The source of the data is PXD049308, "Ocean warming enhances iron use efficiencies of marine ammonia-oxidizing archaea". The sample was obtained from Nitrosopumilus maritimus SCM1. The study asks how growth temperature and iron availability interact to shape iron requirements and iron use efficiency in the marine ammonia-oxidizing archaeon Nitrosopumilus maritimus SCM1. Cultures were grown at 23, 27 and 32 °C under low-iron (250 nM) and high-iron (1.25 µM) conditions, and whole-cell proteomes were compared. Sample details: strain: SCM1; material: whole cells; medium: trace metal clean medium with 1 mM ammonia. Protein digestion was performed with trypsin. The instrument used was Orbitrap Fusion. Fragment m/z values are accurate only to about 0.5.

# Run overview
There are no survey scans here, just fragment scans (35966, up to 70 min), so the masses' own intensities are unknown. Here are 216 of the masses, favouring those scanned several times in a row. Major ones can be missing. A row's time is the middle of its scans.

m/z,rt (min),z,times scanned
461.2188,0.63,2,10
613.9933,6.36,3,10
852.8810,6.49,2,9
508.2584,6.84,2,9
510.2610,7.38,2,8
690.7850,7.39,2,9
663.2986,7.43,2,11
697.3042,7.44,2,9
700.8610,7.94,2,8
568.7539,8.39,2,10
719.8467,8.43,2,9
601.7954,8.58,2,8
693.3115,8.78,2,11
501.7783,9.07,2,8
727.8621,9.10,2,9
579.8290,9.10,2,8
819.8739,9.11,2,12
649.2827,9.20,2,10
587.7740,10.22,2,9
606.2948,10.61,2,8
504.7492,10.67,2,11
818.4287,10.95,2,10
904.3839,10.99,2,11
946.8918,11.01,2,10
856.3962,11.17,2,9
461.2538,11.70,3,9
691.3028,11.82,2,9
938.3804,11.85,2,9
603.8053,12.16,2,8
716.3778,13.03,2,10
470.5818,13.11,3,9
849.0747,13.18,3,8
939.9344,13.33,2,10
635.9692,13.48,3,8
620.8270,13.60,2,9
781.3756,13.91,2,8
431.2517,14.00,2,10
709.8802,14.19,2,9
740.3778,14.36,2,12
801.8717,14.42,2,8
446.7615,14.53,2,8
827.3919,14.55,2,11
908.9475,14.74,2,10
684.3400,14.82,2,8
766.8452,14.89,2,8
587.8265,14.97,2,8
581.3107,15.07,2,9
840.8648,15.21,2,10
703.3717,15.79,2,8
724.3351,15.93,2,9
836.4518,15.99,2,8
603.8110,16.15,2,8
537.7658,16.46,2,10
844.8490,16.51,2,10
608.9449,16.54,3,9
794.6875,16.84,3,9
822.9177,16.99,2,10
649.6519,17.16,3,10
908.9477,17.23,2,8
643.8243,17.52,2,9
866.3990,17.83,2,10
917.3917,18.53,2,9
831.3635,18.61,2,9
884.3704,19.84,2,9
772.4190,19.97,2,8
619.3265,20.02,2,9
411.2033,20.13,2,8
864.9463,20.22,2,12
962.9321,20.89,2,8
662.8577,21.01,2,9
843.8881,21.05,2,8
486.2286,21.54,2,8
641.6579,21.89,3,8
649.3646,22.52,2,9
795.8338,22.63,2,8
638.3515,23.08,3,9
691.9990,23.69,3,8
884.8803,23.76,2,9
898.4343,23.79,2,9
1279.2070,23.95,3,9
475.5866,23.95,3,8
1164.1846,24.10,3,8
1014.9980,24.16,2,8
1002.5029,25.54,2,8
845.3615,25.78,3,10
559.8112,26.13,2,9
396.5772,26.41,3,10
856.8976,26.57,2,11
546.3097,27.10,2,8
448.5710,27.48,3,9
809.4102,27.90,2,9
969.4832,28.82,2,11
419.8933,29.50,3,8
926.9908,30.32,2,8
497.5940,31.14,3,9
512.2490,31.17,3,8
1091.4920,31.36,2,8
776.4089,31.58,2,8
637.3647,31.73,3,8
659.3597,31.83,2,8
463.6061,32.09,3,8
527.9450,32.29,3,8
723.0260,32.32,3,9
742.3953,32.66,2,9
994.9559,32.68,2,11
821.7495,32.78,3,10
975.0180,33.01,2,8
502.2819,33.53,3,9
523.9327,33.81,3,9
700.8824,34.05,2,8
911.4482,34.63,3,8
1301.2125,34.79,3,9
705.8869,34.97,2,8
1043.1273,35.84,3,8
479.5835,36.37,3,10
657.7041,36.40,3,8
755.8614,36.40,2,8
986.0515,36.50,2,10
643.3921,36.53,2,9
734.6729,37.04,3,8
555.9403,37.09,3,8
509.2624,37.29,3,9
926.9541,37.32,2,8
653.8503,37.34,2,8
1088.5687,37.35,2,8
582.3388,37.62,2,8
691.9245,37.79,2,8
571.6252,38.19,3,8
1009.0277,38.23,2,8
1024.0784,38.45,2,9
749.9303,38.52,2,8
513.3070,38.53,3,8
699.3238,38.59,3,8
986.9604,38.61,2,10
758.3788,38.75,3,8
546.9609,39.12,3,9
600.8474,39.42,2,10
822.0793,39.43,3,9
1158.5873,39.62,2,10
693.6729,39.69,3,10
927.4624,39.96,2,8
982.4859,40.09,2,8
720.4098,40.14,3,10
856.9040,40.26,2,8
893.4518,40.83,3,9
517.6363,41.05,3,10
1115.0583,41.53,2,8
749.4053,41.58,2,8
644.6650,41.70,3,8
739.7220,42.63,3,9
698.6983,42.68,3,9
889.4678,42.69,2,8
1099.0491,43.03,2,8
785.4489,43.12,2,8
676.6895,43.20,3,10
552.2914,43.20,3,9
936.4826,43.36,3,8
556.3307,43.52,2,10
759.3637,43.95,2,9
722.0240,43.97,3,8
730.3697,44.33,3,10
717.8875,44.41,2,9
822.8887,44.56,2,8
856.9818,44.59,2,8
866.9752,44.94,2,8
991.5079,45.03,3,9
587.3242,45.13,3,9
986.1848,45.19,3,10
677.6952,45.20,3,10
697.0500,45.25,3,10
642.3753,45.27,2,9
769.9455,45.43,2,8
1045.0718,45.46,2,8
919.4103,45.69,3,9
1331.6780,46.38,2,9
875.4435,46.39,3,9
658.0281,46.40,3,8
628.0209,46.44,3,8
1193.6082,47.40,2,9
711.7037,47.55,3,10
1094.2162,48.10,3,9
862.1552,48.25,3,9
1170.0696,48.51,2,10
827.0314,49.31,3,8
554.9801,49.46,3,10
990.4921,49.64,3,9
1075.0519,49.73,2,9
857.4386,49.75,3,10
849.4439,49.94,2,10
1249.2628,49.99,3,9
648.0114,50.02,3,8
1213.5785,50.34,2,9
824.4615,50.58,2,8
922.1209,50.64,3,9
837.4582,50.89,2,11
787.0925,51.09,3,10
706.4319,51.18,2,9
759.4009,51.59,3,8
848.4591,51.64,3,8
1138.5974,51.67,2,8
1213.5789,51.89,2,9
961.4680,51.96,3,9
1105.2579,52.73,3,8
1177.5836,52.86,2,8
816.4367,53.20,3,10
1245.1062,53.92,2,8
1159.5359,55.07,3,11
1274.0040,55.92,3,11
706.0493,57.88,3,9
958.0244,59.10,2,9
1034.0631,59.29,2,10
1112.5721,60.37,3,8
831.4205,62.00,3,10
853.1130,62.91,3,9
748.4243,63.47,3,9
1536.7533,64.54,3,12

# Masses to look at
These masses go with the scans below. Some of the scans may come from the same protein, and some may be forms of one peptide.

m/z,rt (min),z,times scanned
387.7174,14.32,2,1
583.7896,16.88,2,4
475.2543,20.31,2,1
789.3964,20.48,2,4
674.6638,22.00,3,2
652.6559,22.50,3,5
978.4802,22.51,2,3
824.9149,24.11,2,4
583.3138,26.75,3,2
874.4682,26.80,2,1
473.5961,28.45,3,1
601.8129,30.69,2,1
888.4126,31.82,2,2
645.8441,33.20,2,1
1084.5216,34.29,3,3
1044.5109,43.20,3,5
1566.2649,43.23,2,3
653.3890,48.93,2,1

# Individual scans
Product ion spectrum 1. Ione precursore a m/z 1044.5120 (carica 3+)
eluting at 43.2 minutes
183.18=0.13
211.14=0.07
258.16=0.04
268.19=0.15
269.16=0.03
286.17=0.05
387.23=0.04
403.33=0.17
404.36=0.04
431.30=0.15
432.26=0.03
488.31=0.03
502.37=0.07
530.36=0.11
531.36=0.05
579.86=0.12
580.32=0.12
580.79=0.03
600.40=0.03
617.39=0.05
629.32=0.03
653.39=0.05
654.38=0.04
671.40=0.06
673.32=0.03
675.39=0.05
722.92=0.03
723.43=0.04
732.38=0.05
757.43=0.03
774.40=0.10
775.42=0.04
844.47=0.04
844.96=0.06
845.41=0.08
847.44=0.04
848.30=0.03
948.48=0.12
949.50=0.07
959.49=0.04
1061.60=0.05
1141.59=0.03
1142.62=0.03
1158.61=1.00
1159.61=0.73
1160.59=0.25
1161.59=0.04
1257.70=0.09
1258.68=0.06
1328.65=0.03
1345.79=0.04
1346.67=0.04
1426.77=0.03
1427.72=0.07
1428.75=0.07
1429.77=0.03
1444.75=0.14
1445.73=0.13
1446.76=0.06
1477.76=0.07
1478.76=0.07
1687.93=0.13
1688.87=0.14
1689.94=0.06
Proposed peptide: WVTVNAPDSFNNVPIGYVPITDDENAAGR 99%
Source protein: Small ribosomal subunit protein eS1 (rps3ae, A9A4V4)
Explained peaks:
183.18=0.13 = ?
211.14=0.07 = ?
258.16=0.04 = a2
268.19=0.15 = b2-H2O
269.16=0.03 = ?
286.17=0.05 = ?
387.23=0.04 = b3
403.33=0.17 = ?
404.36=0.04 = ?
431.30=0.15 = ?
432.26=0.03 = ?
488.31=0.03 = y5
502.37=0.07 = ?
530.36=0.11 = ?
531.36=0.05 = ?
579.86=0.12 = y11^2+
580.32=0.12 = ?
580.79=0.03 = ?
600.40=0.03 = b5
617.39=0.05 = y6
629.32=0.03 = y12^2+
653.39=0.05 = b6-H2O
654.38=0.04 = ?
671.40=0.06 = b6
673.32=0.03 = ?
675.39=0.05 = ?
722.92=0.03 = ?
723.43=0.04 = ?
732.38=0.05 = y7
757.43=0.03 = ?
774.40=0.10 = ?
775.42=0.04 = ?
844.47=0.04 = y16^2+
844.96=0.06 = ?
845.41=0.08 = ?
847.44=0.04 = y8
848.30=0.03 = y8 isotope
948.48=0.12 = y9
949.50=0.07 = y9 isotope
959.49=0.04 = ?
1061.60=0.05 = y10
1141.59=0.03 = y11-NH3
1142.62=0.03 = ?
1158.61=1.00 = y11
1159.61=0.73 = y11 isotope
1160.59=0.25 = ?
1161.59=0.04 = ?
1257.70=0.09 = y12
1258.68=0.06 = y12 isotope
1328.65=0.03 = b12-NH3
1345.79=0.04 = b12
1346.67=0.04 = b12 isotope
1426.77=0.03 = b13-H2O
1427.72=0.07 = b13-NH3
1428.75=0.07 = b13-NH3 isotope
1429.77=0.03 = ?
1444.75=0.14 = b13
1445.73=0.13 = b13 isotope
1446.76=0.06 = ?
1477.76=0.07 = y14
1478.76=0.07 = y14 isotope
1687.93=0.13 = y16
1688.87=0.14 = y16 isotope
1689.94=0.06 = ?

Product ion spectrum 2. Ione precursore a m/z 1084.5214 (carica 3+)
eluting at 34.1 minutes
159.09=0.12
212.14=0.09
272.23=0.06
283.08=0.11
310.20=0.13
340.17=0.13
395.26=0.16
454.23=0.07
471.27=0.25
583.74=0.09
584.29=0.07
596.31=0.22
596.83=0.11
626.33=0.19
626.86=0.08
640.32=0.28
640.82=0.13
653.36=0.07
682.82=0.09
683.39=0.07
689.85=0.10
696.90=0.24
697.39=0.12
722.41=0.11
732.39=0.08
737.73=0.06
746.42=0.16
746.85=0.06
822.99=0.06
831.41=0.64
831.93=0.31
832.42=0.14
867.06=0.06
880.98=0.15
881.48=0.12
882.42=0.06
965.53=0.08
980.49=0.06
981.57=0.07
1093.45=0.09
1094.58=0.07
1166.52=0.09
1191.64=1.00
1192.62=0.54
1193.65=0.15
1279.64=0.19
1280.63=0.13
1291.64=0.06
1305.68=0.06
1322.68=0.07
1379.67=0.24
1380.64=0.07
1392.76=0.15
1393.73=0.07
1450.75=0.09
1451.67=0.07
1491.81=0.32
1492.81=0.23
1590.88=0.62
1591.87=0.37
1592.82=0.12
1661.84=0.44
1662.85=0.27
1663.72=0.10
Proposed peptide: WLDEQNEHNILVVPNAGMPENEGGQAVYK 90%
Source protein: methionine synthase (Nmar_1268, A9A1I5)
Explained peaks:
159.09=0.12 = immonium W
212.14=0.09 = ?
272.23=0.06 = a2
283.08=0.11 = ?
310.20=0.13 = y2
340.17=0.13 = ?
395.26=0.16 = ?
454.23=0.07 = ?
471.27=0.25 = ?
583.74=0.09 = b9^2+
584.29=0.07 = ?
596.31=0.22 = y11^2+
596.83=0.11 = ?
626.33=0.19 = ?
626.86=0.08 = ?
640.32=0.28 = b10^2+
640.82=0.13 = ?
653.36=0.07 = ?
682.82=0.09 = ?
683.39=0.07 = ?
689.85=0.10 = ?
696.90=0.24 = b11^2+
697.39=0.12 = ?
722.41=0.11 = y7
732.39=0.08 = ?
737.73=0.06 = ?
746.42=0.16 = b12^2+
746.85=0.06 = ?
822.99=0.06 = ?
831.41=0.64 = y16^2+
831.93=0.31 = ?
832.42=0.14 = ?
867.06=0.06 = ?
880.98=0.15 = y17^2+
881.48=0.12 = ?
882.42=0.06 = ?
965.53=0.08 = ?
980.49=0.06 = ?
981.57=0.07 = ?
1093.45=0.09 = ?
1094.58=0.07 = ?
1166.52=0.09 = b9
1191.64=1.00 = y11
1192.62=0.54 = y11 isotope
1193.65=0.15 = ?
1279.64=0.19 = b10
1280.63=0.13 = b10 isotope
1291.64=0.06 = ?
1305.68=0.06 = y12-NH3
1322.68=0.07 = ?
1379.67=0.24 = y13
1380.64=0.07 = y13 isotope
1392.76=0.15 = b11
1393.73=0.07 = b11 isotope
1450.75=0.09 = y14
1451.67=0.07 = y14 isotope
1491.81=0.32 = b12
1492.81=0.23 = b12 isotope
1590.88=0.62 = b13
1591.87=0.37 = b13 isotope
1592.82=0.12 = ?
1661.84=0.44 = y16
1662.85=0.27 = y16 isotope
1663.72=0.10 = ?

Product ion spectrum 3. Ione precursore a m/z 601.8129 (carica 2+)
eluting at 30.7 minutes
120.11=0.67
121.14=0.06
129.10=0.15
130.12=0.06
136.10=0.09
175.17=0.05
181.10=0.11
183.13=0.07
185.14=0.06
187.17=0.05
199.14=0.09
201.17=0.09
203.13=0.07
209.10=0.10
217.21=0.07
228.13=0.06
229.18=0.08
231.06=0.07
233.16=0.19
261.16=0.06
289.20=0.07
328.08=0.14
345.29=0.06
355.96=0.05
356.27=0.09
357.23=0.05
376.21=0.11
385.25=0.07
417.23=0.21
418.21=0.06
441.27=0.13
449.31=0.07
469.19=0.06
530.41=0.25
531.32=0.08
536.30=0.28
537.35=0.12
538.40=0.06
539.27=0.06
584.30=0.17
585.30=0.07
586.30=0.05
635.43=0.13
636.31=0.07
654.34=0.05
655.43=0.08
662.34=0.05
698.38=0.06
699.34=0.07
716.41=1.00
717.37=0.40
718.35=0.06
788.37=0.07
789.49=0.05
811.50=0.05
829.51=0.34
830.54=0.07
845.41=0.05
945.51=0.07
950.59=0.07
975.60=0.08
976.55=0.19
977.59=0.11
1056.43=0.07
Proposed peptide: EPFLDALQNR 99%
Source protein: methionine synthase (Nmar_1268, A9A1I5)
Explained peaks:
120.11=0.67 = immonium F
121.14=0.06 = ?
129.10=0.15 = ?
130.12=0.06 = ?
136.10=0.09 = ?
175.17=0.05 = y1
181.10=0.11 = ?
183.13=0.07 = ?
185.14=0.06 = ?
187.17=0.05 = ?
199.14=0.09 = a2
201.17=0.09 = ?
203.13=0.07 = ?
209.10=0.10 = b2-H2O
217.21=0.07 = ?
228.13=0.06 = ?
229.18=0.08 = ?
231.06=0.07 = ?
233.16=0.19 = ?
261.16=0.06 = ?
289.20=0.07 = y2
328.08=0.14 = ?
345.29=0.06 = ?
355.96=0.05 = ?
356.27=0.09 = b3-H2O
357.23=0.05 = ?
376.21=0.11 = ?
385.25=0.07 = ?
417.23=0.21 = y3
418.21=0.06 = y3 isotope
441.27=0.13 = ?
449.31=0.07 = ?
469.19=0.06 = b4-H2O
530.41=0.25 = y4
531.32=0.08 = y4 isotope
536.30=0.28 = ?
537.35=0.12 = ?
538.40=0.06 = ?
539.27=0.06 = ?
584.30=0.17 = b5-H2O or y5-NH3
585.30=0.07 = ?
586.30=0.05 = ?
635.43=0.13 = ?
636.31=0.07 = ?
654.34=0.05 = ?
655.43=0.08 = b6-H2O
662.34=0.05 = ?
698.38=0.06 = y6-H2O
699.34=0.07 = y6-NH3
716.41=1.00 = y6
717.37=0.40 = y6 isotope
718.35=0.06 = ?
788.37=0.07 = ?
789.49=0.05 = ?
811.50=0.05 = y7-H2O
829.51=0.34 = y7
830.54=0.07 = y7 isotope
845.41=0.05 = ?
945.51=0.07 = ?
950.59=0.07 = ?
975.60=0.08 = ?
976.55=0.19 = y8
977.59=0.11 = y8 isotope
1056.43=0.07 = ?

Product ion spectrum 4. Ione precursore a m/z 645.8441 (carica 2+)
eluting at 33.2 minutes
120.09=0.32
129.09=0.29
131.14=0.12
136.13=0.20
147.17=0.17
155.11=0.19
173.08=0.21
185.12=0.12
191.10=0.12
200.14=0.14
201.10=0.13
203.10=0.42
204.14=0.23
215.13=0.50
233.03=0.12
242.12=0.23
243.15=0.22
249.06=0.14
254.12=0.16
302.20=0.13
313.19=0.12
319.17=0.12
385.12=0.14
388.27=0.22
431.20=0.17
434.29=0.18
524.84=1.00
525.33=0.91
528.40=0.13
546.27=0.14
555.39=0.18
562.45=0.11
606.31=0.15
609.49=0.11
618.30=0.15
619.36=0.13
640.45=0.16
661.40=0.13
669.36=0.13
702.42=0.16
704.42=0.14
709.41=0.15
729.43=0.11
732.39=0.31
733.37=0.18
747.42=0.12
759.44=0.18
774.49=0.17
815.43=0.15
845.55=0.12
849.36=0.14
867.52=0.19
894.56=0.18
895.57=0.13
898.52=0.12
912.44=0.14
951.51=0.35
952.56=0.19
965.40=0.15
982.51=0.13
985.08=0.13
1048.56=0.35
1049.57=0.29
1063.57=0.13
Proposed peptide: LEPGFEMVAIGK 99%
Source protein: Cob(I)alamin adenosyltransferase (Nmar_0078, A9A117)
Explained peaks:
120.09=0.32 = immonium F
129.09=0.29 = y1-H2O
131.14=0.12 = ?
136.13=0.20 = ?
147.17=0.17 = y1
155.11=0.19 = ?
173.08=0.21 = ?
185.12=0.12 = ?
191.10=0.12 = ?
200.14=0.14 = ?
201.10=0.13 = ?
203.10=0.42 = ?
204.14=0.23 = y2
215.13=0.50 = a2
233.03=0.12 = ?
242.12=0.23 = ?
243.15=0.22 = b2
249.06=0.14 = ?
254.12=0.16 = ?
302.20=0.13 = ?
313.19=0.12 = ?
319.17=0.12 = ?
385.12=0.14 = ?
388.27=0.22 = y4
431.20=0.17 = ?
434.29=0.18 = ?
524.84=1.00 = y10^2+
525.33=0.91 = ?
528.40=0.13 = ?
546.27=0.14 = ?
555.39=0.18 = ?
562.45=0.11 = ?
606.31=0.15 = ?
609.49=0.11 = ?
618.30=0.15 = y6
619.36=0.13 = ?
640.45=0.16 = ?
661.40=0.13 = ?
669.36=0.13 = ?
702.42=0.16 = ?
704.42=0.14 = ?
709.41=0.15 = ?
729.43=0.11 = y7-H2O
732.39=0.31 = ?
733.37=0.18 = ?
747.42=0.12 = y7
759.44=0.18 = ?
774.49=0.17 = ?
815.43=0.15 = ?
845.55=0.12 = ?
849.36=0.14 = ?
867.52=0.19 = ?
894.56=0.18 = y8
895.57=0.13 = ?
898.52=0.12 = ?
912.44=0.14 = ?
951.51=0.35 = y9
952.56=0.19 = y9 isotope
965.40=0.15 = ?
982.51=0.13 = ?
985.08=0.13 = ?
1048.56=0.35 = y10
1049.57=0.29 = y10 isotope
1063.57=0.13 = ?

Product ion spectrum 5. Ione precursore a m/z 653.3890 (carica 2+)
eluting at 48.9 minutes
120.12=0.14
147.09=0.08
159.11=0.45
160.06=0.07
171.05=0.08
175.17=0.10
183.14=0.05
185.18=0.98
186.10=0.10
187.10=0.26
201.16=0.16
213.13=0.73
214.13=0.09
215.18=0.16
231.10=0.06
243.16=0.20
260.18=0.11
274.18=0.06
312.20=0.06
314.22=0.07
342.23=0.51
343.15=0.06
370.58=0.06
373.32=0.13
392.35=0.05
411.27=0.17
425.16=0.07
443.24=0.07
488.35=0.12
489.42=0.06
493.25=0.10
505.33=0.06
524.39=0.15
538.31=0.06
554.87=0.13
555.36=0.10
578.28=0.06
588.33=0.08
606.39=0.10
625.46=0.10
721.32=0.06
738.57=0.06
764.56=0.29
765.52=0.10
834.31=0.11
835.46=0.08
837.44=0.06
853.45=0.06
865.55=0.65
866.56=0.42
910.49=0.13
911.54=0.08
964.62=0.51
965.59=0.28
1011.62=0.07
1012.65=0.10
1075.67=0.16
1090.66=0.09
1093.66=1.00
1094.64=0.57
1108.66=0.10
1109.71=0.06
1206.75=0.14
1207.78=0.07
Proposed peptide: VLEVTLYDILK 99%
Source protein: Small ribosomal subunit protein eS1 (rps3ae, A9A4V4)
Explained peaks:
120.12=0.14 = ?
147.09=0.08 = y1
159.11=0.45 = ?
160.06=0.07 = ?
171.05=0.08 = ?
175.17=0.10 = ?
183.14=0.05 = ?
185.18=0.98 = a2
186.10=0.10 = ?
187.10=0.26 = ?
201.16=0.16 = ?
213.13=0.73 = b2
214.13=0.09 = ?
215.18=0.16 = ?
231.10=0.06 = ?
243.16=0.20 = y2-NH3
260.18=0.11 = y2
274.18=0.06 = ?
312.20=0.06 = ?
314.22=0.07 = a3
342.23=0.51 = b3
343.15=0.06 = ?
370.58=0.06 = ?
373.32=0.13 = y3
392.35=0.05 = ?
411.27=0.17 = ?
425.16=0.07 = ?
443.24=0.07 = ?
488.35=0.12 = y4
489.42=0.06 = ?
493.25=0.10 = ?
505.33=0.06 = ?
524.39=0.15 = b5-H2O
538.31=0.06 = y9-H2O^2+
554.87=0.13 = ?
555.36=0.10 = ?
578.28=0.06 = ?
588.33=0.08 = ?
606.39=0.10 = ?
625.46=0.10 = ?
721.32=0.06 = ?
738.57=0.06 = ?
764.56=0.29 = y6
765.52=0.10 = y6 isotope
834.31=0.11 = ?
835.46=0.08 = ?
837.44=0.06 = ?
853.45=0.06 = ?
865.55=0.65 = y7
866.56=0.42 = y7 isotope
910.49=0.13 = ?
911.54=0.08 = ?
964.62=0.51 = y8
965.59=0.28 = y8 isotope
1011.62=0.07 = ?
1012.65=0.10 = ?
1075.67=0.16 = y9-H2O
1090.66=0.09 = ?
1093.66=1.00 = y9
1094.64=0.57 = y9 isotope
1108.66=0.10 = ?
1109.71=0.06 = ?
1206.75=0.14 = y10
1207.78=0.07 = y10 isotope

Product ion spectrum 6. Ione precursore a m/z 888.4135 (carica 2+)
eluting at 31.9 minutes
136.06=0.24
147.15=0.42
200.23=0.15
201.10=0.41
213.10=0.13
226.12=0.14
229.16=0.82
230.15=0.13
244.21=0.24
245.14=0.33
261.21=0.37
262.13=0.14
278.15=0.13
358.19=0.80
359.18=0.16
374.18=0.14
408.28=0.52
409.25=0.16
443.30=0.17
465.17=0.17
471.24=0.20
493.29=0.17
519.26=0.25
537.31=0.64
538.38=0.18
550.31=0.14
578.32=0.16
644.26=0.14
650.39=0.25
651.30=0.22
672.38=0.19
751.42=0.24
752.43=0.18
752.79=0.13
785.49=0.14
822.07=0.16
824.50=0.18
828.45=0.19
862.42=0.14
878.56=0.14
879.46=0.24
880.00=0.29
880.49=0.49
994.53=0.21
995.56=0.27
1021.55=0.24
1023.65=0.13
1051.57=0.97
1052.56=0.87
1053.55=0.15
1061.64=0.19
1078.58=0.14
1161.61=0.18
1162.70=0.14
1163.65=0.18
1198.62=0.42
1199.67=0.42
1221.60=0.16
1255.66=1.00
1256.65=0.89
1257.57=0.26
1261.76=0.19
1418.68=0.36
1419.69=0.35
Proposed peptide: LDEYGFGDQTIEFNK 99%
Source protein: methionine synthase (Nmar_1268, A9A1I5)
Explained peaks:
136.06=0.24 = immonium Y
147.15=0.42 = y1
200.23=0.15 = ?
201.10=0.41 = a2
213.10=0.13 = ?
226.12=0.14 = ?
229.16=0.82 = b2
230.15=0.13 = ?
244.21=0.24 = y2-NH3
245.14=0.33 = ?
261.21=0.37 = y2
262.13=0.14 = ?
278.15=0.13 = ?
358.19=0.80 = b3
359.18=0.16 = b3 isotope
374.18=0.14 = ?
408.28=0.52 = y3
409.25=0.16 = y3 isotope
443.30=0.17 = ?
465.17=0.17 = ?
471.24=0.20 = ?
493.29=0.17 = a4
519.26=0.25 = y4-H2O
537.31=0.64 = y4
538.38=0.18 = y4 isotope
550.31=0.14 = a5
578.32=0.16 = b5
644.26=0.14 = ?
650.39=0.25 = y5
651.30=0.22 = ?
672.38=0.19 = ?
751.42=0.24 = y6
752.43=0.18 = ?
752.79=0.13 = ?
785.49=0.14 = ?
822.07=0.16 = ?
824.50=0.18 = ?
828.45=0.19 = ?
862.42=0.14 = y7-NH3
878.56=0.14 = ?
879.46=0.24 = ?
880.00=0.29 = ?
880.49=0.49 = ?
994.53=0.21 = y8
995.56=0.27 = ?
1021.55=0.24 = ?
1023.65=0.13 = ?
1051.57=0.97 = y9
1052.56=0.87 = ?
1053.55=0.15 = ?
1061.64=0.19 = ?
1078.58=0.14 = ?
1161.61=0.18 = ?
1162.70=0.14 = ?
1163.65=0.18 = ?
1198.62=0.42 = y10
1199.67=0.42 = ?
1221.60=0.16 = b11-H2O
1255.66=1.00 = y11
1256.65=0.89 = y11 isotope
1257.57=0.26 = ?
1261.76=0.19 = ?
1418.68=0.36 = y12
1419.69=0.35 = y12 isotope

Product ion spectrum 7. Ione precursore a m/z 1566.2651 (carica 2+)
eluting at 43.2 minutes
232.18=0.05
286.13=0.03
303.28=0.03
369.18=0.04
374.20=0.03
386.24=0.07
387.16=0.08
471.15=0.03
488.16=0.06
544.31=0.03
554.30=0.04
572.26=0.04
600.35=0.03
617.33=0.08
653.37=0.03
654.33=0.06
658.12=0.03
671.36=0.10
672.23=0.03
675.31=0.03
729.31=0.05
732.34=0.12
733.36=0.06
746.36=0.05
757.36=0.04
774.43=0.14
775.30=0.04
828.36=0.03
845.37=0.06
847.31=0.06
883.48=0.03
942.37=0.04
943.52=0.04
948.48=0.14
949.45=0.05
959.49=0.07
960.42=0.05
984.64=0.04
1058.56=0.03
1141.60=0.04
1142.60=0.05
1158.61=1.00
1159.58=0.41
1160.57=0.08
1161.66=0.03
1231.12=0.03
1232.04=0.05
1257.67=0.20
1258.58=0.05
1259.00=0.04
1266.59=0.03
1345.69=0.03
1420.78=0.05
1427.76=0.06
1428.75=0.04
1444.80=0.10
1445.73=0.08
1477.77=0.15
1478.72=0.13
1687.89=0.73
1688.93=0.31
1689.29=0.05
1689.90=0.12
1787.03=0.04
Same neutral mass as scan 1, in a different charge state and at about the same time. Shared peaks include that scan's y6, y7, y8, y9, y11, y12, y14 and y16.
Proposed peptide: WVTVNAPDSFNNVPIGYVPITDDENAAGR 99%
Source protein: Small ribosomal subunit protein eS1 (rps3ae, A9A4V4)
Explained peaks:
232.18=0.05 = y2
286.13=0.03 = ?
303.28=0.03 = y3
369.18=0.04 = b3-H2O
374.20=0.03 = y4
386.24=0.07 = ?
387.16=0.08 = b3
471.15=0.03 = ?
488.16=0.06 = y5
544.31=0.03 = ?
554.30=0.04 = ?
572.26=0.04 = ?
600.35=0.03 = ?
617.33=0.08 = y6
653.37=0.03 = b6-H2O
654.33=0.06 = b6-NH3
658.12=0.03 = ?
671.36=0.10 = b6
672.23=0.03 = b6 isotope
675.31=0.03 = ?
729.31=0.05 = ?
732.34=0.12 = y7
733.36=0.06 = y7 isotope
746.36=0.05 = ?
757.36=0.04 = ?
774.43=0.14 = ?
775.30=0.04 = ?
828.36=0.03 = ?
845.37=0.06 = ?
847.31=0.06 = y8
883.48=0.03 = b8
942.37=0.04 = ?
943.52=0.04 = ?
948.48=0.14 = y9
949.45=0.05 = y9 isotope
959.49=0.07 = ?
960.42=0.05 = ?
984.64=0.04 = ?
1058.56=0.03 = ?
1141.60=0.04 = y11-NH3
1142.60=0.05 = ?
1158.61=1.00 = y11
1159.58=0.41 = y11 isotope
1160.57=0.08 = ?
1161.66=0.03 = ?
1231.12=0.03 = y23^2+
1232.04=0.05 = ?
1257.67=0.20 = y12
1258.58=0.05 = y12 isotope
1259.00=0.04 = ?
1266.59=0.03 = y24^2+
1345.69=0.03 = b12
1420.78=0.05 = y13
1427.76=0.06 = b13-NH3
1428.75=0.04 = b13-NH3 isotope
1444.80=0.10 = b13
1445.73=0.08 = b13 isotope
1477.77=0.15 = y14
1478.72=0.13 = y14 isotope
1687.89=0.73 = y16
1688.93=0.31 = y16 isotope
1689.29=0.05 = ?
1689.90=0.12 = ?
1787.03=0.04 = y17

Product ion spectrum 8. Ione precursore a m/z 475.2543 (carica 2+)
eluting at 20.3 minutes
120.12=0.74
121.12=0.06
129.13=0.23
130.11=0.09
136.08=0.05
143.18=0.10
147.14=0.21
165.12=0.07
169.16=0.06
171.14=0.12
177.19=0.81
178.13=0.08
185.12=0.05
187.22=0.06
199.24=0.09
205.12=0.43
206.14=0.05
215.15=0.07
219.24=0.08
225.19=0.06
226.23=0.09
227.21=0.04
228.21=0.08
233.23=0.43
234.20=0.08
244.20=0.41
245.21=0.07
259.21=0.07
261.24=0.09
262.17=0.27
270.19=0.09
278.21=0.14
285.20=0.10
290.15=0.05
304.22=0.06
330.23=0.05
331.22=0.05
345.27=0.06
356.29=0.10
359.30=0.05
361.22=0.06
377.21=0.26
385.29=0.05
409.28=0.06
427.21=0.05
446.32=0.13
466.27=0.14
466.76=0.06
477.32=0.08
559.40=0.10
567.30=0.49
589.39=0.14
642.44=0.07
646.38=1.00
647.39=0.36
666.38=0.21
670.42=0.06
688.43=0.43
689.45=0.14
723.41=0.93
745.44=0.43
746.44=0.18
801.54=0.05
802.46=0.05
Proposed peptide: GFVGIVDDK 99%
Source protein: Cob(I)alamin adenosyltransferase (Nmar_0078, A9A117)
Explained peaks:
120.12=0.74 = immonium F
121.12=0.06 = ?
129.13=0.23 = y1-H2O
130.11=0.09 = ?
136.08=0.05 = ?
143.18=0.10 = ?
147.14=0.21 = y1
165.12=0.07 = ?
169.16=0.06 = ?
171.14=0.12 = ?
177.19=0.81 = a2
178.13=0.08 = ?
185.12=0.05 = ?
187.22=0.06 = b2-H2O
199.24=0.09 = ?
205.12=0.43 = b2
206.14=0.05 = ?
215.15=0.07 = ?
219.24=0.08 = ?
225.19=0.06 = ?
226.23=0.09 = ?
227.21=0.04 = ?
228.21=0.08 = ?
233.23=0.43 = ?
234.20=0.08 = ?
244.20=0.41 = y2-H2O
245.21=0.07 = ?
259.21=0.07 = ?
261.24=0.09 = ?
262.17=0.27 = y2
270.19=0.09 = ?
278.21=0.14 = ?
285.20=0.10 = ?
290.15=0.05 = ?
304.22=0.06 = b3
330.23=0.05 = ?
331.22=0.05 = ?
345.27=0.06 = ?
356.29=0.10 = ?
359.30=0.05 = ?
361.22=0.06 = b4
377.21=0.26 = y3
385.29=0.05 = ?
409.28=0.06 = ?
427.21=0.05 = ?
446.32=0.13 = a5
466.27=0.14 = prec-H2O^2+
466.76=0.06 = ?
477.32=0.08 = ?
559.40=0.10 = ?
567.30=0.49 = ?
589.39=0.14 = y5
642.44=0.07 = ?
646.38=1.00 = y6
647.39=0.36 = y6 isotope
666.38=0.21 = ?
670.42=0.06 = b7-H2O
688.43=0.43 = b7
689.45=0.14 = b7 isotope
723.41=0.93 = ?
745.44=0.43 = y7
746.44=0.18 = y7 isotope
801.54=0.05 = ?
802.46=0.05 = ?

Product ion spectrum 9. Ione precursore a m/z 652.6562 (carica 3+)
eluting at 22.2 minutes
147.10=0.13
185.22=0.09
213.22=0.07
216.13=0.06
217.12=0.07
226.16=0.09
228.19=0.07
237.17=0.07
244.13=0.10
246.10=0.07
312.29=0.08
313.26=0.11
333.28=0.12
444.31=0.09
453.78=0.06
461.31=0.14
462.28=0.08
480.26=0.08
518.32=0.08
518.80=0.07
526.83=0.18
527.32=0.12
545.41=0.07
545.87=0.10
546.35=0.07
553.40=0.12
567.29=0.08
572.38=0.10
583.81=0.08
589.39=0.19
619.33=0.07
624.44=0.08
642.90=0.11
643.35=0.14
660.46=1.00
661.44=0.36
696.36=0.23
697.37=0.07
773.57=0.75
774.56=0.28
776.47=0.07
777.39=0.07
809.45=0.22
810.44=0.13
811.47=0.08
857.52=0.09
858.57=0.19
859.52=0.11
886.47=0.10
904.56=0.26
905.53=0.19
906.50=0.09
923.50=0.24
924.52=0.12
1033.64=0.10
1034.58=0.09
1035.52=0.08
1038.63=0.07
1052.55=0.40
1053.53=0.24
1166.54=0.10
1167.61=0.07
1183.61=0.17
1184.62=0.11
Proposed peptide: LNHDSELNEMIAQQSVK 99%
Source protein: Uncharacterized protein (Nmar_1041, A9A3K5)
Explained peaks:
147.10=0.13 = y1
185.22=0.09 = ?
213.22=0.07 = ?
216.13=0.06 = ?
217.12=0.07 = ?
226.16=0.09 = ?
228.19=0.07 = ?
237.17=0.07 = ?
244.13=0.10 = ?
246.10=0.07 = y2
312.29=0.08 = ?
313.26=0.11 = ?
333.28=0.12 = y3
444.31=0.09 = ?
453.78=0.06 = ?
461.31=0.14 = y4
462.28=0.08 = ?
480.26=0.08 = b4
518.32=0.08 = ?
518.80=0.07 = ?
526.83=0.18 = b9^2+
527.32=0.12 = ?
545.41=0.07 = ?
545.87=0.10 = ?
546.35=0.07 = ?
553.40=0.12 = ?
567.29=0.08 = b5
572.38=0.10 = y5-NH3
583.81=0.08 = ?
589.39=0.19 = y5
619.33=0.07 = ?
624.44=0.08 = ?
642.90=0.11 = ?
643.35=0.14 = ?
660.46=1.00 = y6
661.44=0.36 = y6 isotope
696.36=0.23 = b6
697.37=0.07 = b6 isotope
773.57=0.75 = y7
774.56=0.28 = y7 isotope
776.47=0.07 = ?
777.39=0.07 = ?
809.45=0.22 = b7
810.44=0.13 = b7 isotope
811.47=0.08 = ?
857.52=0.09 = ?
858.57=0.19 = ?
859.52=0.11 = ?
886.47=0.10 = ?
904.56=0.26 = y8
905.53=0.19 = ?
906.50=0.09 = ?
923.50=0.24 = b8
924.52=0.12 = b8 isotope
1033.64=0.10 = y9
1034.58=0.09 = ?
1035.52=0.08 = ?
1038.63=0.07 = ?
1052.55=0.40 = b9
1053.53=0.24 = b9 isotope
1166.54=0.10 = b10-NH3
1167.61=0.07 = b10-NH3 isotope
1183.61=0.17 = b10
1184.62=0.11 = b10 isotope

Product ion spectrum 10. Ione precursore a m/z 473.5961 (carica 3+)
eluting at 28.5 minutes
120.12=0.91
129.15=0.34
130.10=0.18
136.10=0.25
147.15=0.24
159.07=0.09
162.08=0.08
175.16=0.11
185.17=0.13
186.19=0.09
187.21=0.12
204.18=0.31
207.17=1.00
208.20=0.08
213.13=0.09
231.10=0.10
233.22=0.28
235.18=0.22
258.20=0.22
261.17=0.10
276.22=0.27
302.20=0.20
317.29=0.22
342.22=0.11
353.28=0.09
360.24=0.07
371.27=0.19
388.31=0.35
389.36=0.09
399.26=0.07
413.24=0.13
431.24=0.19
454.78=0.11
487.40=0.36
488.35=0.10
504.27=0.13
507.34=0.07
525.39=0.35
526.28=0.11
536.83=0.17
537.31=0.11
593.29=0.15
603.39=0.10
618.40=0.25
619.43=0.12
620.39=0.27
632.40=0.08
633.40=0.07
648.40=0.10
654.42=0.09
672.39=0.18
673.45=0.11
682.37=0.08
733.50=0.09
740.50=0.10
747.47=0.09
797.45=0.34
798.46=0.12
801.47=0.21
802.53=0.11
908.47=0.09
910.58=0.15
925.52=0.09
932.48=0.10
Compared with scan 4, the neutral mass is about 128.09 Da heavier. The peaks in common include that scan's y1, y2, y4, y6 and y7. Shifted by that mass: that scan's b2 to 371.27 (b3 here).
Proposed peptide: KLEPGFEMVAIGK 99%
Source protein: Cob(I)alamin adenosyltransferase (Nmar_0078, A9A117)
Explained peaks:
120.12=0.91 = immonium F
129.15=0.34 = y1-H2O
130.10=0.18 = ?
136.10=0.25 = ?
147.15=0.24 = y1
159.07=0.09 = ?
162.08=0.08 = ?
175.16=0.11 = ?
185.17=0.13 = ?
186.19=0.09 = ?
187.21=0.12 = ?
204.18=0.31 = y2
207.17=1.00 = ?
208.20=0.08 = ?
213.13=0.09 = ?
231.10=0.10 = ?
233.22=0.28 = ?
235.18=0.22 = ?
258.20=0.22 = ?
261.17=0.10 = ?
276.22=0.27 = ?
302.20=0.20 = ?
317.29=0.22 = y3
342.22=0.11 = ?
353.28=0.09 = b3-H2O
360.24=0.07 = ?
371.27=0.19 = b3
388.31=0.35 = y4
389.36=0.09 = y4 isotope
399.26=0.07 = ?
413.24=0.13 = ?
431.24=0.19 = ?
454.78=0.11 = ?
487.40=0.36 = y5
488.35=0.10 = y5 isotope
504.27=0.13 = ?
507.34=0.07 = ?
525.39=0.35 = b5
526.28=0.11 = b5 isotope
536.83=0.17 = ?
537.31=0.11 = ?
593.29=0.15 = ?
603.39=0.10 = ?
618.40=0.25 = y6
619.43=0.12 = y6 isotope
620.39=0.27 = ?
632.40=0.08 = ?
633.40=0.07 = ?
648.40=0.10 = ?
654.42=0.09 = b6-H2O
672.39=0.18 = b6
673.45=0.11 = ?
682.37=0.08 = ?
733.50=0.09 = ?
740.50=0.10 = ?
747.47=0.09 = y7
797.45=0.34 = ?
798.46=0.12 = ?
801.47=0.21 = b7
802.53=0.11 = b7 isotope
908.47=0.09 = ?
910.58=0.15 = ?
925.52=0.09 = ?
932.48=0.10 = b8

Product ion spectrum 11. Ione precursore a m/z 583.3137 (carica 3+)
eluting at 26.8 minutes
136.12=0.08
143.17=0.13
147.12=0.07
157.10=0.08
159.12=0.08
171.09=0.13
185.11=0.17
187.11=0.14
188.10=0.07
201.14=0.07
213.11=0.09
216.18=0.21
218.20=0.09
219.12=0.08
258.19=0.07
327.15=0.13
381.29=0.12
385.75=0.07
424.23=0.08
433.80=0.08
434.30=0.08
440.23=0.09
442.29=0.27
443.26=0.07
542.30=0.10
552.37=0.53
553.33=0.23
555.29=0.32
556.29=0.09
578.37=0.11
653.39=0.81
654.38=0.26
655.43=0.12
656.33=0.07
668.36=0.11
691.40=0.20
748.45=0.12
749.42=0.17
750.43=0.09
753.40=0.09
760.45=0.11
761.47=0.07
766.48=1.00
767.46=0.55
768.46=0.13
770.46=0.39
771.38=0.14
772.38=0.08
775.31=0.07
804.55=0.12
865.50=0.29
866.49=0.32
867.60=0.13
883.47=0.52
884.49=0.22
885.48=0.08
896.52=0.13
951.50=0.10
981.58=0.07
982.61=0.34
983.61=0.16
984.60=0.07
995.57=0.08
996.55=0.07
Proposed peptide: SKPDNIDLVLTGNYAK 99%
Source protein: Cob(I)alamin adenosyltransferase (Nmar_0078, A9A117)
Explained peaks:
136.12=0.08 = immonium Y
143.17=0.13 = ?
147.12=0.07 = y1
157.10=0.08 = b3^2+
159.12=0.08 = ?
171.09=0.13 = ?
185.11=0.17 = ?
187.11=0.14 = ?
188.10=0.07 = ?
201.14=0.07 = y2-NH3
213.11=0.09 = ?
216.18=0.21 = b2
218.20=0.09 = y2
219.12=0.08 = ?
258.19=0.07 = ?
327.15=0.13 = ?
381.29=0.12 = y3
385.75=0.07 = b7^2+
424.23=0.08 = y8-H2O^2+
433.80=0.08 = ?
434.30=0.08 = ?
440.23=0.09 = ?
442.29=0.27 = b8^2+
443.26=0.07 = ?
542.30=0.10 = b5
552.37=0.53 = y5
553.33=0.23 = y5 isotope
555.29=0.32 = ?
556.29=0.09 = ?
578.37=0.11 = ?
653.39=0.81 = y6
654.38=0.26 = y6 isotope
655.43=0.12 = ?
656.33=0.07 = ?
668.36=0.11 = ?
691.40=0.20 = ?
748.45=0.12 = y7-H2O
749.42=0.17 = y7-NH3
750.43=0.09 = y7-NH3 isotope
753.40=0.09 = b7-NH3
760.45=0.11 = ?
761.47=0.07 = ?
766.48=1.00 = y7
767.46=0.55 = y7 isotope
768.46=0.13 = ?
770.46=0.39 = b7
771.38=0.14 = b7 isotope
772.38=0.08 = ?
775.31=0.07 = ?
804.55=0.12 = ?
865.50=0.29 = y8
866.49=0.32 = ?
867.60=0.13 = ?
883.47=0.52 = b8
884.49=0.22 = b8 isotope
885.48=0.08 = ?
896.52=0.13 = ?
951.50=0.10 = ?
981.58=0.07 = ?
982.61=0.34 = b9
983.61=0.16 = b9 isotope
984.60=0.07 = ?
995.57=0.08 = ?
996.55=0.07 = ?

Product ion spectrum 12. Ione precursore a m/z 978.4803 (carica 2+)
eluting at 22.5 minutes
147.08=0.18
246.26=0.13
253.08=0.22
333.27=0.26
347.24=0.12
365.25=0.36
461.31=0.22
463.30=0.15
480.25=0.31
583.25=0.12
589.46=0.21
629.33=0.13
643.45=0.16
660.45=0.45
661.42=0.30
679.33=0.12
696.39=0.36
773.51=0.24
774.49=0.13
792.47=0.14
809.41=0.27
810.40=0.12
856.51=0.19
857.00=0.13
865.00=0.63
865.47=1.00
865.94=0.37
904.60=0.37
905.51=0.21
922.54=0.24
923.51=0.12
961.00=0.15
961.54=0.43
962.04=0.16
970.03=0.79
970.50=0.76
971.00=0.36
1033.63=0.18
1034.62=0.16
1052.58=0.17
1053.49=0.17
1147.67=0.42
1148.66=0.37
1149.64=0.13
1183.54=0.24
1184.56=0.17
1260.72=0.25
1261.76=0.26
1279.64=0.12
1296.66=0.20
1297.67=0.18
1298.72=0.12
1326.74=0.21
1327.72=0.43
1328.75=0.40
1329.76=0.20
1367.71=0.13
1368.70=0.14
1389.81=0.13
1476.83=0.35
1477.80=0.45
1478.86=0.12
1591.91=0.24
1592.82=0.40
Same neutral mass as scan 9, at another charge and at about the same time. The peaks in common include scan 9's y2, y3, y4, y5, y6, y7, y8 and y9.
Proposed peptide: LNHDSELNEMIAQQSVK 99%
Source protein: Uncharacterized protein (Nmar_1041, A9A3K5)
Explained peaks:
147.08=0.18 = y1
246.26=0.13 = y2
253.08=0.22 = ?
333.27=0.26 = y3
347.24=0.12 = b3-H2O
365.25=0.36 = b3
461.31=0.22 = y4
463.30=0.15 = b4-NH3
480.25=0.31 = b4
583.25=0.12 = ?
589.46=0.21 = y5
629.33=0.13 = ?
643.45=0.16 = y6-NH3
660.45=0.45 = y6
661.42=0.30 = ?
679.33=0.12 = b6-NH3
696.39=0.36 = b6
773.51=0.24 = y7
774.49=0.13 = y7 isotope
792.47=0.14 = b7-NH3
809.41=0.27 = b7
810.40=0.12 = b7 isotope
856.51=0.19 = ?
857.00=0.13 = ?
865.00=0.63 = y15^2+
865.47=1.00 = ?
865.94=0.37 = ?
904.60=0.37 = y8
905.51=0.21 = ?
922.54=0.24 = ?
923.51=0.12 = b8
961.00=0.15 = ?
961.54=0.43 = ?
962.04=0.16 = ?
970.03=0.79 = ?
970.50=0.76 = ?
971.00=0.36 = ?
1033.63=0.18 = y9
1034.62=0.16 = ?
1052.58=0.17 = b9
1053.49=0.17 = ?
1147.67=0.42 = y10
1148.66=0.37 = y10 isotope
1149.64=0.13 = ?
1183.54=0.24 = b10
1184.56=0.17 = b10 isotope
1260.72=0.25 = y11
1261.76=0.26 = ?
1279.64=0.12 = b11-NH3
1296.66=0.20 = b11
1297.67=0.18 = b11 isotope
1298.72=0.12 = ?
1326.74=0.21 = ?
1327.72=0.43 = ?
1328.75=0.40 = ?
1329.76=0.20 = ?
1367.71=0.13 = b12
1368.70=0.14 = b12 isotope
1389.81=0.13 = y12
1476.83=0.35 = y13
1477.80=0.45 = b13-H2O
1478.86=0.12 = b13-H2O isotope
1591.91=0.24 = y14
1592.82=0.40 = ?

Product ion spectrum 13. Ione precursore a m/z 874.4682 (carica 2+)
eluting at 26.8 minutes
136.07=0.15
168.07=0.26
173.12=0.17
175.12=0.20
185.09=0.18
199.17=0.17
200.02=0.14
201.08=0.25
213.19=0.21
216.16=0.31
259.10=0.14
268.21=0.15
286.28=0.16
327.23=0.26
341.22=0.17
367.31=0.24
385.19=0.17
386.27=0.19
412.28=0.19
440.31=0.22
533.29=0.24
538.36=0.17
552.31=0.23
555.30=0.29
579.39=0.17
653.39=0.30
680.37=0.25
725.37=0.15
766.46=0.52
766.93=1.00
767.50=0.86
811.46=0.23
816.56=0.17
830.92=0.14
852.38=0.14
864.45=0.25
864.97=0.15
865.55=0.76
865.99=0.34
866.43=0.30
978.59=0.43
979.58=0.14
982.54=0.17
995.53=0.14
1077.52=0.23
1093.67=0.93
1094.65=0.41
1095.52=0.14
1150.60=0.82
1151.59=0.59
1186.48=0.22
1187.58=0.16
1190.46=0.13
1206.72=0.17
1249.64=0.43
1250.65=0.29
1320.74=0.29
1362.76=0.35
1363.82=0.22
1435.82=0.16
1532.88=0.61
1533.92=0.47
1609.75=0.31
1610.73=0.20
The same neutral mass as scan 11, at another charge and at about the same time. Shared peaks include scan 11's b2, b9, y5, y6 and y7.
Proposed peptide: SKPDNIDLVLTGNYAK 99%
Source protein: Cob(I)alamin adenosyltransferase (Nmar_0078, A9A117)
Explained peaks:
136.07=0.15 = immonium Y
168.07=0.26 = ?
173.12=0.17 = ?
175.12=0.20 = ?
185.09=0.18 = ?
199.17=0.17 = b2-NH3
200.02=0.14 = ?
201.08=0.25 = y2-NH3
213.19=0.21 = ?
216.16=0.31 = b2
259.10=0.14 = ?
268.21=0.15 = ?
286.28=0.16 = ?
327.23=0.26 = ?
341.22=0.17 = ?
367.31=0.24 = ?
385.19=0.17 = ?
386.27=0.19 = ?
412.28=0.19 = ?
440.31=0.22 = ?
533.29=0.24 = ?
538.36=0.17 = y10-H2O^2+
552.31=0.23 = y5
555.30=0.29 = ?
579.39=0.17 = ?
653.39=0.30 = y6
680.37=0.25 = ?
725.37=0.15 = ?
766.46=0.52 = y7
766.93=1.00 = y14^2+
767.50=0.86 = ?
811.46=0.23 = ?
816.56=0.17 = ?
830.92=0.14 = y15^2+
852.38=0.14 = ?
864.45=0.25 = ?
864.97=0.15 = ?
865.55=0.76 = ?
865.99=0.34 = ?
866.43=0.30 = ?
978.59=0.43 = y9
979.58=0.14 = y9 isotope
982.54=0.17 = b9
995.53=0.14 = ?
1077.52=0.23 = ?
1093.67=0.93 = y10
1094.65=0.41 = y10 isotope
1095.52=0.14 = ?
1150.60=0.82 = ?
1151.59=0.59 = ?
1186.48=0.22 = ?
1187.58=0.16 = ?
1190.46=0.13 = ?
1206.72=0.17 = y11
1249.64=0.43 = ?
1250.65=0.29 = ?
1320.74=0.29 = y12
1362.76=0.35 = ?
1363.82=0.22 = ?
1435.82=0.16 = y13
1532.88=0.61 = y14
1533.92=0.47 = y14 isotope
1609.75=0.31 = ?
1610.73=0.20 = ?

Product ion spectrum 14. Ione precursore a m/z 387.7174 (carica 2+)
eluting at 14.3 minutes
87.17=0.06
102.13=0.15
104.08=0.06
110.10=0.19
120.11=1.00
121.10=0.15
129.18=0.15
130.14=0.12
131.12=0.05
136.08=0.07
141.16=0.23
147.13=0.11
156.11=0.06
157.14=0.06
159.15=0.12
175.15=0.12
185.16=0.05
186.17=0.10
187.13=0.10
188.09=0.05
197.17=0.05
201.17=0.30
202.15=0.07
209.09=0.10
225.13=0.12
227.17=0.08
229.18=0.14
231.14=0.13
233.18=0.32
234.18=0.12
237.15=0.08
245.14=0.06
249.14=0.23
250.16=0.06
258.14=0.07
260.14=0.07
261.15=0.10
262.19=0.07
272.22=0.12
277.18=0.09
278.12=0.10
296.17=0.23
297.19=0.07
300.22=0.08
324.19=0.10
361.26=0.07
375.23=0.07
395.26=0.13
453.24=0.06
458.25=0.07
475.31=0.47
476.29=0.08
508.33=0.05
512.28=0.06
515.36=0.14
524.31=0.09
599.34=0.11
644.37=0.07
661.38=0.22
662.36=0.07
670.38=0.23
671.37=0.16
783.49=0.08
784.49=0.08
Proposed peptide: no confident match

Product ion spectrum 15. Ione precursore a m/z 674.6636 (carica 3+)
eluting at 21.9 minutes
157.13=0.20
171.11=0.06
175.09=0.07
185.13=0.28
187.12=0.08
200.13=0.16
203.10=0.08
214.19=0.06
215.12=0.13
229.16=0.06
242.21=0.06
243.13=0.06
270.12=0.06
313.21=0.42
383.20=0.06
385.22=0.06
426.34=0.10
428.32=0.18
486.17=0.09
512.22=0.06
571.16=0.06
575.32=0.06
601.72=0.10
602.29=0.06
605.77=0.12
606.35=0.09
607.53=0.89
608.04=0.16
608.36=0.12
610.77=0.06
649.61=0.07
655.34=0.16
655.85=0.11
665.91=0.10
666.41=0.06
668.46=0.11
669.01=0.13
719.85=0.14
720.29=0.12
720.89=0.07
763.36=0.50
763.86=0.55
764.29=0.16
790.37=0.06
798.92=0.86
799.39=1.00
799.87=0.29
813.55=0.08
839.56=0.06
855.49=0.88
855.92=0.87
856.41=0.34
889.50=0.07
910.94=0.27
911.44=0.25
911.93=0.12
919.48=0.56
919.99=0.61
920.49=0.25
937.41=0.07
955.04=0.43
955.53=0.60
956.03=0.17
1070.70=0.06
Proposed peptide: IAQLASEVC[Carbamidomethyl]QEYSDRPR 99%
Source protein: methionine synthase (Nmar_1268, A9A1I5)
Explained peaks:
157.13=0.20 = a2 or y1-H2O
171.11=0.06 = ?
175.09=0.07 = y1
185.13=0.28 = b2
187.12=0.08 = ?
200.13=0.16 = ?
203.10=0.08 = ?
214.19=0.06 = ?
215.12=0.13 = ?
229.16=0.06 = ?
242.21=0.06 = ?
243.13=0.06 = ?
270.12=0.06 = ?
313.21=0.42 = b3
383.20=0.06 = ?
385.22=0.06 = ?
426.34=0.10 = b4
428.32=0.18 = y3
486.17=0.09 = ?
512.22=0.06 = ?
571.16=0.06 = ?
575.32=0.06 = ?
601.72=0.10 = ?
602.29=0.06 = ?
605.77=0.12 = y9^2+
606.35=0.09 = ?
607.53=0.89 = ?
608.04=0.16 = ?
608.36=0.12 = ?
610.77=0.06 = ?
649.61=0.07 = ?
655.34=0.16 = y10^2+
655.85=0.11 = ?
665.91=0.10 = ?
666.41=0.06 = ?
668.46=0.11 = ?
669.01=0.13 = prec-H2O^3+
719.85=0.14 = y11^2+
720.29=0.12 = ?
720.89=0.07 = ?
763.36=0.50 = y12^2+
763.86=0.55 = ?
764.29=0.16 = ?
790.37=0.06 = ?
798.92=0.86 = y13^2+
799.39=1.00 = ?
799.87=0.29 = ?
813.55=0.08 = ?
839.56=0.06 = ?
855.49=0.88 = y14^2+
855.92=0.87 = ?
856.41=0.34 = ?
889.50=0.07 = ?
910.94=0.27 = ?
911.44=0.25 = ?
911.93=0.12 = ?
919.48=0.56 = y15^2+
919.99=0.61 = ?
920.49=0.25 = ?
937.41=0.07 = ?
955.04=0.43 = y16^2+
955.53=0.60 = ?
956.03=0.17 = ?
1070.70=0.06 = ?

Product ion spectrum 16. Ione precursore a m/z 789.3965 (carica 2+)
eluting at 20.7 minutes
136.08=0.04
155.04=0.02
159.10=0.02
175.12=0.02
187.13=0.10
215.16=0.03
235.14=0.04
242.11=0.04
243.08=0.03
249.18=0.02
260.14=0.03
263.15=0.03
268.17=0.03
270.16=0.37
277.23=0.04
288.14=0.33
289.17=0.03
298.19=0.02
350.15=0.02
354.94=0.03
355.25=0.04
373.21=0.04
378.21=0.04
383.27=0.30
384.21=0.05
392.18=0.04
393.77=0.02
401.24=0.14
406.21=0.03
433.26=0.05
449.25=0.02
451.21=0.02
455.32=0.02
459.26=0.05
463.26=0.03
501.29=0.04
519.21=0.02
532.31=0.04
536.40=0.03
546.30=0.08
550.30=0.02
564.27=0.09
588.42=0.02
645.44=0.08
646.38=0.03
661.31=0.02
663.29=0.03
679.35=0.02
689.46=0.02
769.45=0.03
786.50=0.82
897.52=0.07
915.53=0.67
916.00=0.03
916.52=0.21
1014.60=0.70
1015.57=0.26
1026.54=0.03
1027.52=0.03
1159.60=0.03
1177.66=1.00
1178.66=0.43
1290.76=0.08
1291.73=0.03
Proposed peptide: DATIYVEPTENAVR 99%
Source protein: Uncharacterized protein (Nmar_1041, A9A3K5)
Explained peaks:
136.08=0.04 = immonium Y
155.04=0.02 = ?
159.10=0.02 = a2
175.12=0.02 = y1
187.13=0.10 = b2
215.16=0.03 = ?
235.14=0.04 = ?
242.11=0.04 = ?
243.08=0.03 = ?
249.18=0.02 = ?
260.14=0.03 = a3
263.15=0.03 = ?
268.17=0.03 = ?
270.16=0.37 = b3-H2O
277.23=0.04 = ?
288.14=0.33 = b3
289.17=0.03 = ?
298.19=0.02 = ?
350.15=0.02 = ?
354.94=0.03 = ?
355.25=0.04 = ?
373.21=0.04 = a4
378.21=0.04 = ?
383.27=0.30 = b4-H2O
384.21=0.05 = ?
392.18=0.04 = ?
393.77=0.02 = y7^2+
401.24=0.14 = b4
406.21=0.03 = ?
433.26=0.05 = ?
449.25=0.02 = ?
451.21=0.02 = ?
455.32=0.02 = ?
459.26=0.05 = y4
463.26=0.03 = ?
501.29=0.04 = ?
519.21=0.02 = ?
532.31=0.04 = ?
536.40=0.03 = a5
546.30=0.08 = b5-H2O
550.30=0.02 = ?
564.27=0.09 = b5
588.42=0.02 = y5
645.44=0.08 = b6-H2O
646.38=0.03 = b6-H2O isotope
661.31=0.02 = ?
663.29=0.03 = b6
679.35=0.02 = ?
689.46=0.02 = y6
769.45=0.03 = y7-NH3
786.50=0.82 = y7
897.52=0.07 = y8-H2O
915.53=0.67 = y8
916.00=0.03 = ?
916.52=0.21 = ?
1014.60=0.70 = y9
1015.57=0.26 = y9 isotope
1026.54=0.03 = ?
1027.52=0.03 = ?
1159.60=0.03 = y10-H2O
1177.66=1.00 = y10
1178.66=0.43 = y10 isotope
1290.76=0.08 = y11
1291.73=0.03 = y11 isotope

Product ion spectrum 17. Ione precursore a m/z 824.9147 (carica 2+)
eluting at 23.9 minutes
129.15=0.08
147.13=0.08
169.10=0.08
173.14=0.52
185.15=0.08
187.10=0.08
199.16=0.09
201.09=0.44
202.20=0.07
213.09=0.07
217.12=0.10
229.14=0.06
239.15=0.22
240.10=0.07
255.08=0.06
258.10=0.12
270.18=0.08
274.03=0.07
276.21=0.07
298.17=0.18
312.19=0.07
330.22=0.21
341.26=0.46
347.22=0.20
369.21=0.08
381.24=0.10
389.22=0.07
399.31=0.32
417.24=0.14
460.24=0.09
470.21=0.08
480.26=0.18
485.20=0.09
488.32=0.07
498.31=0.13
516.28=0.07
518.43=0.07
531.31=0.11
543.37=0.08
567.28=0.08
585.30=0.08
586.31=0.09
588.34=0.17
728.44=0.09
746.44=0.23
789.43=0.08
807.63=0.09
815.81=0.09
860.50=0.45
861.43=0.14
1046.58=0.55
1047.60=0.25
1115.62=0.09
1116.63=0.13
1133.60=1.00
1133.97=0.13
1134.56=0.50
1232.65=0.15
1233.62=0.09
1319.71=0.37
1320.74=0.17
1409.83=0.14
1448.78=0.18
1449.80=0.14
Proposed peptide: TVESVSWNGTGALAEK 99%
Source protein: Uncharacterized protein (Nmar_1041, A9A3K5)
Explained peaks:
129.15=0.08 = y1-H2O
147.13=0.08 = y1
169.10=0.08 = ?
173.14=0.52 = a2
185.15=0.08 = ?
187.10=0.08 = ?
199.16=0.09 = ?
201.09=0.44 = b2
202.20=0.07 = ?
213.09=0.07 = ?
217.12=0.10 = ?
229.14=0.06 = ?
239.15=0.22 = ?
240.10=0.07 = ?
255.08=0.06 = ?
258.10=0.12 = y2-H2O
270.18=0.08 = ?
274.03=0.07 = ?
276.21=0.07 = y2
298.17=0.18 = ?
312.19=0.07 = b3-H2O
330.22=0.21 = b3
341.26=0.46 = ?
347.22=0.20 = y3
369.21=0.08 = ?
381.24=0.10 = ?
389.22=0.07 = a4
399.31=0.32 = b4-H2O
417.24=0.14 = b4
460.24=0.09 = y4
470.21=0.08 = ?
480.26=0.18 = ?
485.20=0.09 = ?
488.32=0.07 = a5
498.31=0.13 = b5-H2O
516.28=0.07 = b5
518.43=0.07 = ?
531.31=0.11 = y5
543.37=0.08 = ?
567.28=0.08 = y11^2+
585.30=0.08 = b6-H2O
586.31=0.09 = b6-NH3
588.34=0.17 = y6
728.44=0.09 = y8-H2O
746.44=0.23 = y8
789.43=0.08 = b7
807.63=0.09 = ?
815.81=0.09 = prec-H2O^2+
860.50=0.45 = y9
861.43=0.14 = y9 isotope
1046.58=0.55 = y10
1047.60=0.25 = y10 isotope
1115.62=0.09 = y11-H2O
1116.63=0.13 = y11-NH3
1133.60=1.00 = y11
1133.97=0.13 = ?
1134.56=0.50 = ?
1232.65=0.15 = y12
1233.62=0.09 = y12 isotope
1319.71=0.37 = y13
1320.74=0.17 = y13 isotope
1409.83=0.14 = ?
1448.78=0.18 = y14
1449.80=0.14 = y14 isotope

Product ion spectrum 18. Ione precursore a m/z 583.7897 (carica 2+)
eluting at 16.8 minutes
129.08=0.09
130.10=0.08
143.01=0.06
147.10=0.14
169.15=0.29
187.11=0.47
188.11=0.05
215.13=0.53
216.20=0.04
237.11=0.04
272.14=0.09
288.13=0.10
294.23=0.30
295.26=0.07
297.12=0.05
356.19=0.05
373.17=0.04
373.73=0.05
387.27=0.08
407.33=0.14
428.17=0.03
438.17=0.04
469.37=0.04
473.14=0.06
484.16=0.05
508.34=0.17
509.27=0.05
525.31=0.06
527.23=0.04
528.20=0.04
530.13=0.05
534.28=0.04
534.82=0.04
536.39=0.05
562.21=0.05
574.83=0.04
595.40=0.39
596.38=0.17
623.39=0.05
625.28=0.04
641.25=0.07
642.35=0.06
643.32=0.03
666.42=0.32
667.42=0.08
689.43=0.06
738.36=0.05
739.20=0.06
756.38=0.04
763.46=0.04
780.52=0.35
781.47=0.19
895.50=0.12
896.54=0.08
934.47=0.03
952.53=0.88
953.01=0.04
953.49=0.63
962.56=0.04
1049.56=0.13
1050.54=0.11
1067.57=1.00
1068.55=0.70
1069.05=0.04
Proposed peptide: VDGDNASTIFK 99%
Source protein: Small ribosomal subunit protein eS1 (rps3ae, A9A4V4)
Explained peaks:
129.08=0.09 = y1-H2O
130.10=0.08 = ?
143.01=0.06 = ?
147.10=0.14 = y1
169.15=0.29 = ?
187.11=0.47 = a2
188.11=0.05 = ?
215.13=0.53 = b2
216.20=0.04 = ?
237.11=0.04 = ?
272.14=0.09 = b3
288.13=0.10 = ?
294.23=0.30 = y2
295.26=0.07 = ?
297.12=0.05 = ?
356.19=0.05 = ?
373.17=0.04 = ?
373.73=0.05 = ?
387.27=0.08 = b4
407.33=0.14 = y3
428.17=0.03 = ?
438.17=0.04 = ?
469.37=0.04 = ?
473.14=0.06 = ?
484.16=0.05 = b5-NH3
508.34=0.17 = y4
509.27=0.05 = y4 isotope
525.31=0.06 = ?
527.23=0.04 = ?
528.20=0.04 = ?
530.13=0.05 = ?
534.28=0.04 = y10^2+
534.82=0.04 = ?
536.39=0.05 = ?
562.21=0.05 = ?
574.83=0.04 = prec-H2O^2+
595.40=0.39 = y5
596.38=0.17 = y5 isotope
623.39=0.05 = ?
625.28=0.04 = ?
641.25=0.07 = b7-H2O
642.35=0.06 = ?
643.32=0.03 = ?
666.42=0.32 = y6
667.42=0.08 = y6 isotope
689.43=0.06 = ?
738.36=0.05 = ?
739.20=0.06 = ?
756.38=0.04 = ?
763.46=0.04 = y7-NH3
780.52=0.35 = y7
781.47=0.19 = y7 isotope
895.50=0.12 = y8
896.54=0.08 = y8 isotope
934.47=0.03 = y9-H2O
952.53=0.88 = y9
953.01=0.04 = ?
953.49=0.63 = ?
962.56=0.04 = ?
1049.56=0.13 = y10-H2O
1050.54=0.11 = ?
1067.57=1.00 = y10
1068.55=0.70 = y10 isotope
1069.05=0.04 = ?

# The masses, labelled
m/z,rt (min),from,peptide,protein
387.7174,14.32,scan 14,no label,-
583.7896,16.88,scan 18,VDGDNASTIFK,rps3ae
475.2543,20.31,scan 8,GFVGIVDDK,Cob(I)alamin adenosyltransferase (A9A117)
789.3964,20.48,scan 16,DATIYVEPTENAVR,Uncharacterized protein (A9A3K5)
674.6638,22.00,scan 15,IAQLASEVC[Carbamidomethyl]QEYSDRPR,methionine synthase (A9A1I5)
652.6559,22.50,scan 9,LNHDSELNEMIAQQSVK,Uncharacterized protein (A9A3K5)
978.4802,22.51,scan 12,LNHDSELNEMIAQQSVK,Uncharacterized protein (A9A3K5)
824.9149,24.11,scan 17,TVESVSWNGTGALAEK,Uncharacterized protein (A9A3K5)
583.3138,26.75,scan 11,SKPDNIDLVLTGNYAK,Cob(I)alamin adenosyltransferase (A9A117)
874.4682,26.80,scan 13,SKPDNIDLVLTGNYAK,Cob(I)alamin adenosyltransferase (A9A117)
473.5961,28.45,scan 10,KLEPGFEMVAIGK,Cob(I)alamin adenosyltransferase (A9A117)
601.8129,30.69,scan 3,EPFLDALQNR,methionine synthase (A9A1I5)
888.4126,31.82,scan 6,LDEYGFGDQTIEFNK,methionine synthase (A9A1I5)
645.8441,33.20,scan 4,LEPGFEMVAIGK,Cob(I)alamin adenosyltransferase (A9A117)
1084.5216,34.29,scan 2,WLDEQNEHNILVVPNAGMPENEGGQAVYK,methionine synthase (A9A1I5)
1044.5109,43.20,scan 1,WVTVNAPDSFNNVPIGYVPITDDENAAGR,rps3ae
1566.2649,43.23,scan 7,WVTVNAPDSFNNVPIGYVPITDDENAAGR,rps3ae
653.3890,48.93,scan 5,VLEVTLYDILK,rps3ae

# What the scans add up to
- Scans 1, 5, 7 and 18: 3 peptides of Small ribosomal subunit protein eS1 (rps3ae, A9A4V4). These scans cover residues 17-56 and 73-83 of its 203 residues.
- Scans 2, 3, 6 and 15: 4 peptides of methionine synthase (Nmar_1268, A9A1I5). These scans cover residues 5-14, 82-96, 98-114 and 242-270 of its 320 residues.
- Scans 4, 8, 10, 11 and 13: 4 peptides of Cob(I)alamin adenosyltransferase (Nmar_0078, A9A117). These scans cover residues 54-75 and 129-144 of its 176 residues.
- Scans 9, 12, 16 and 17: 3 peptides of Uncharacterized protein (Nmar_1041, A9A3K5). These scans cover residues 48-94 of its 125 residues.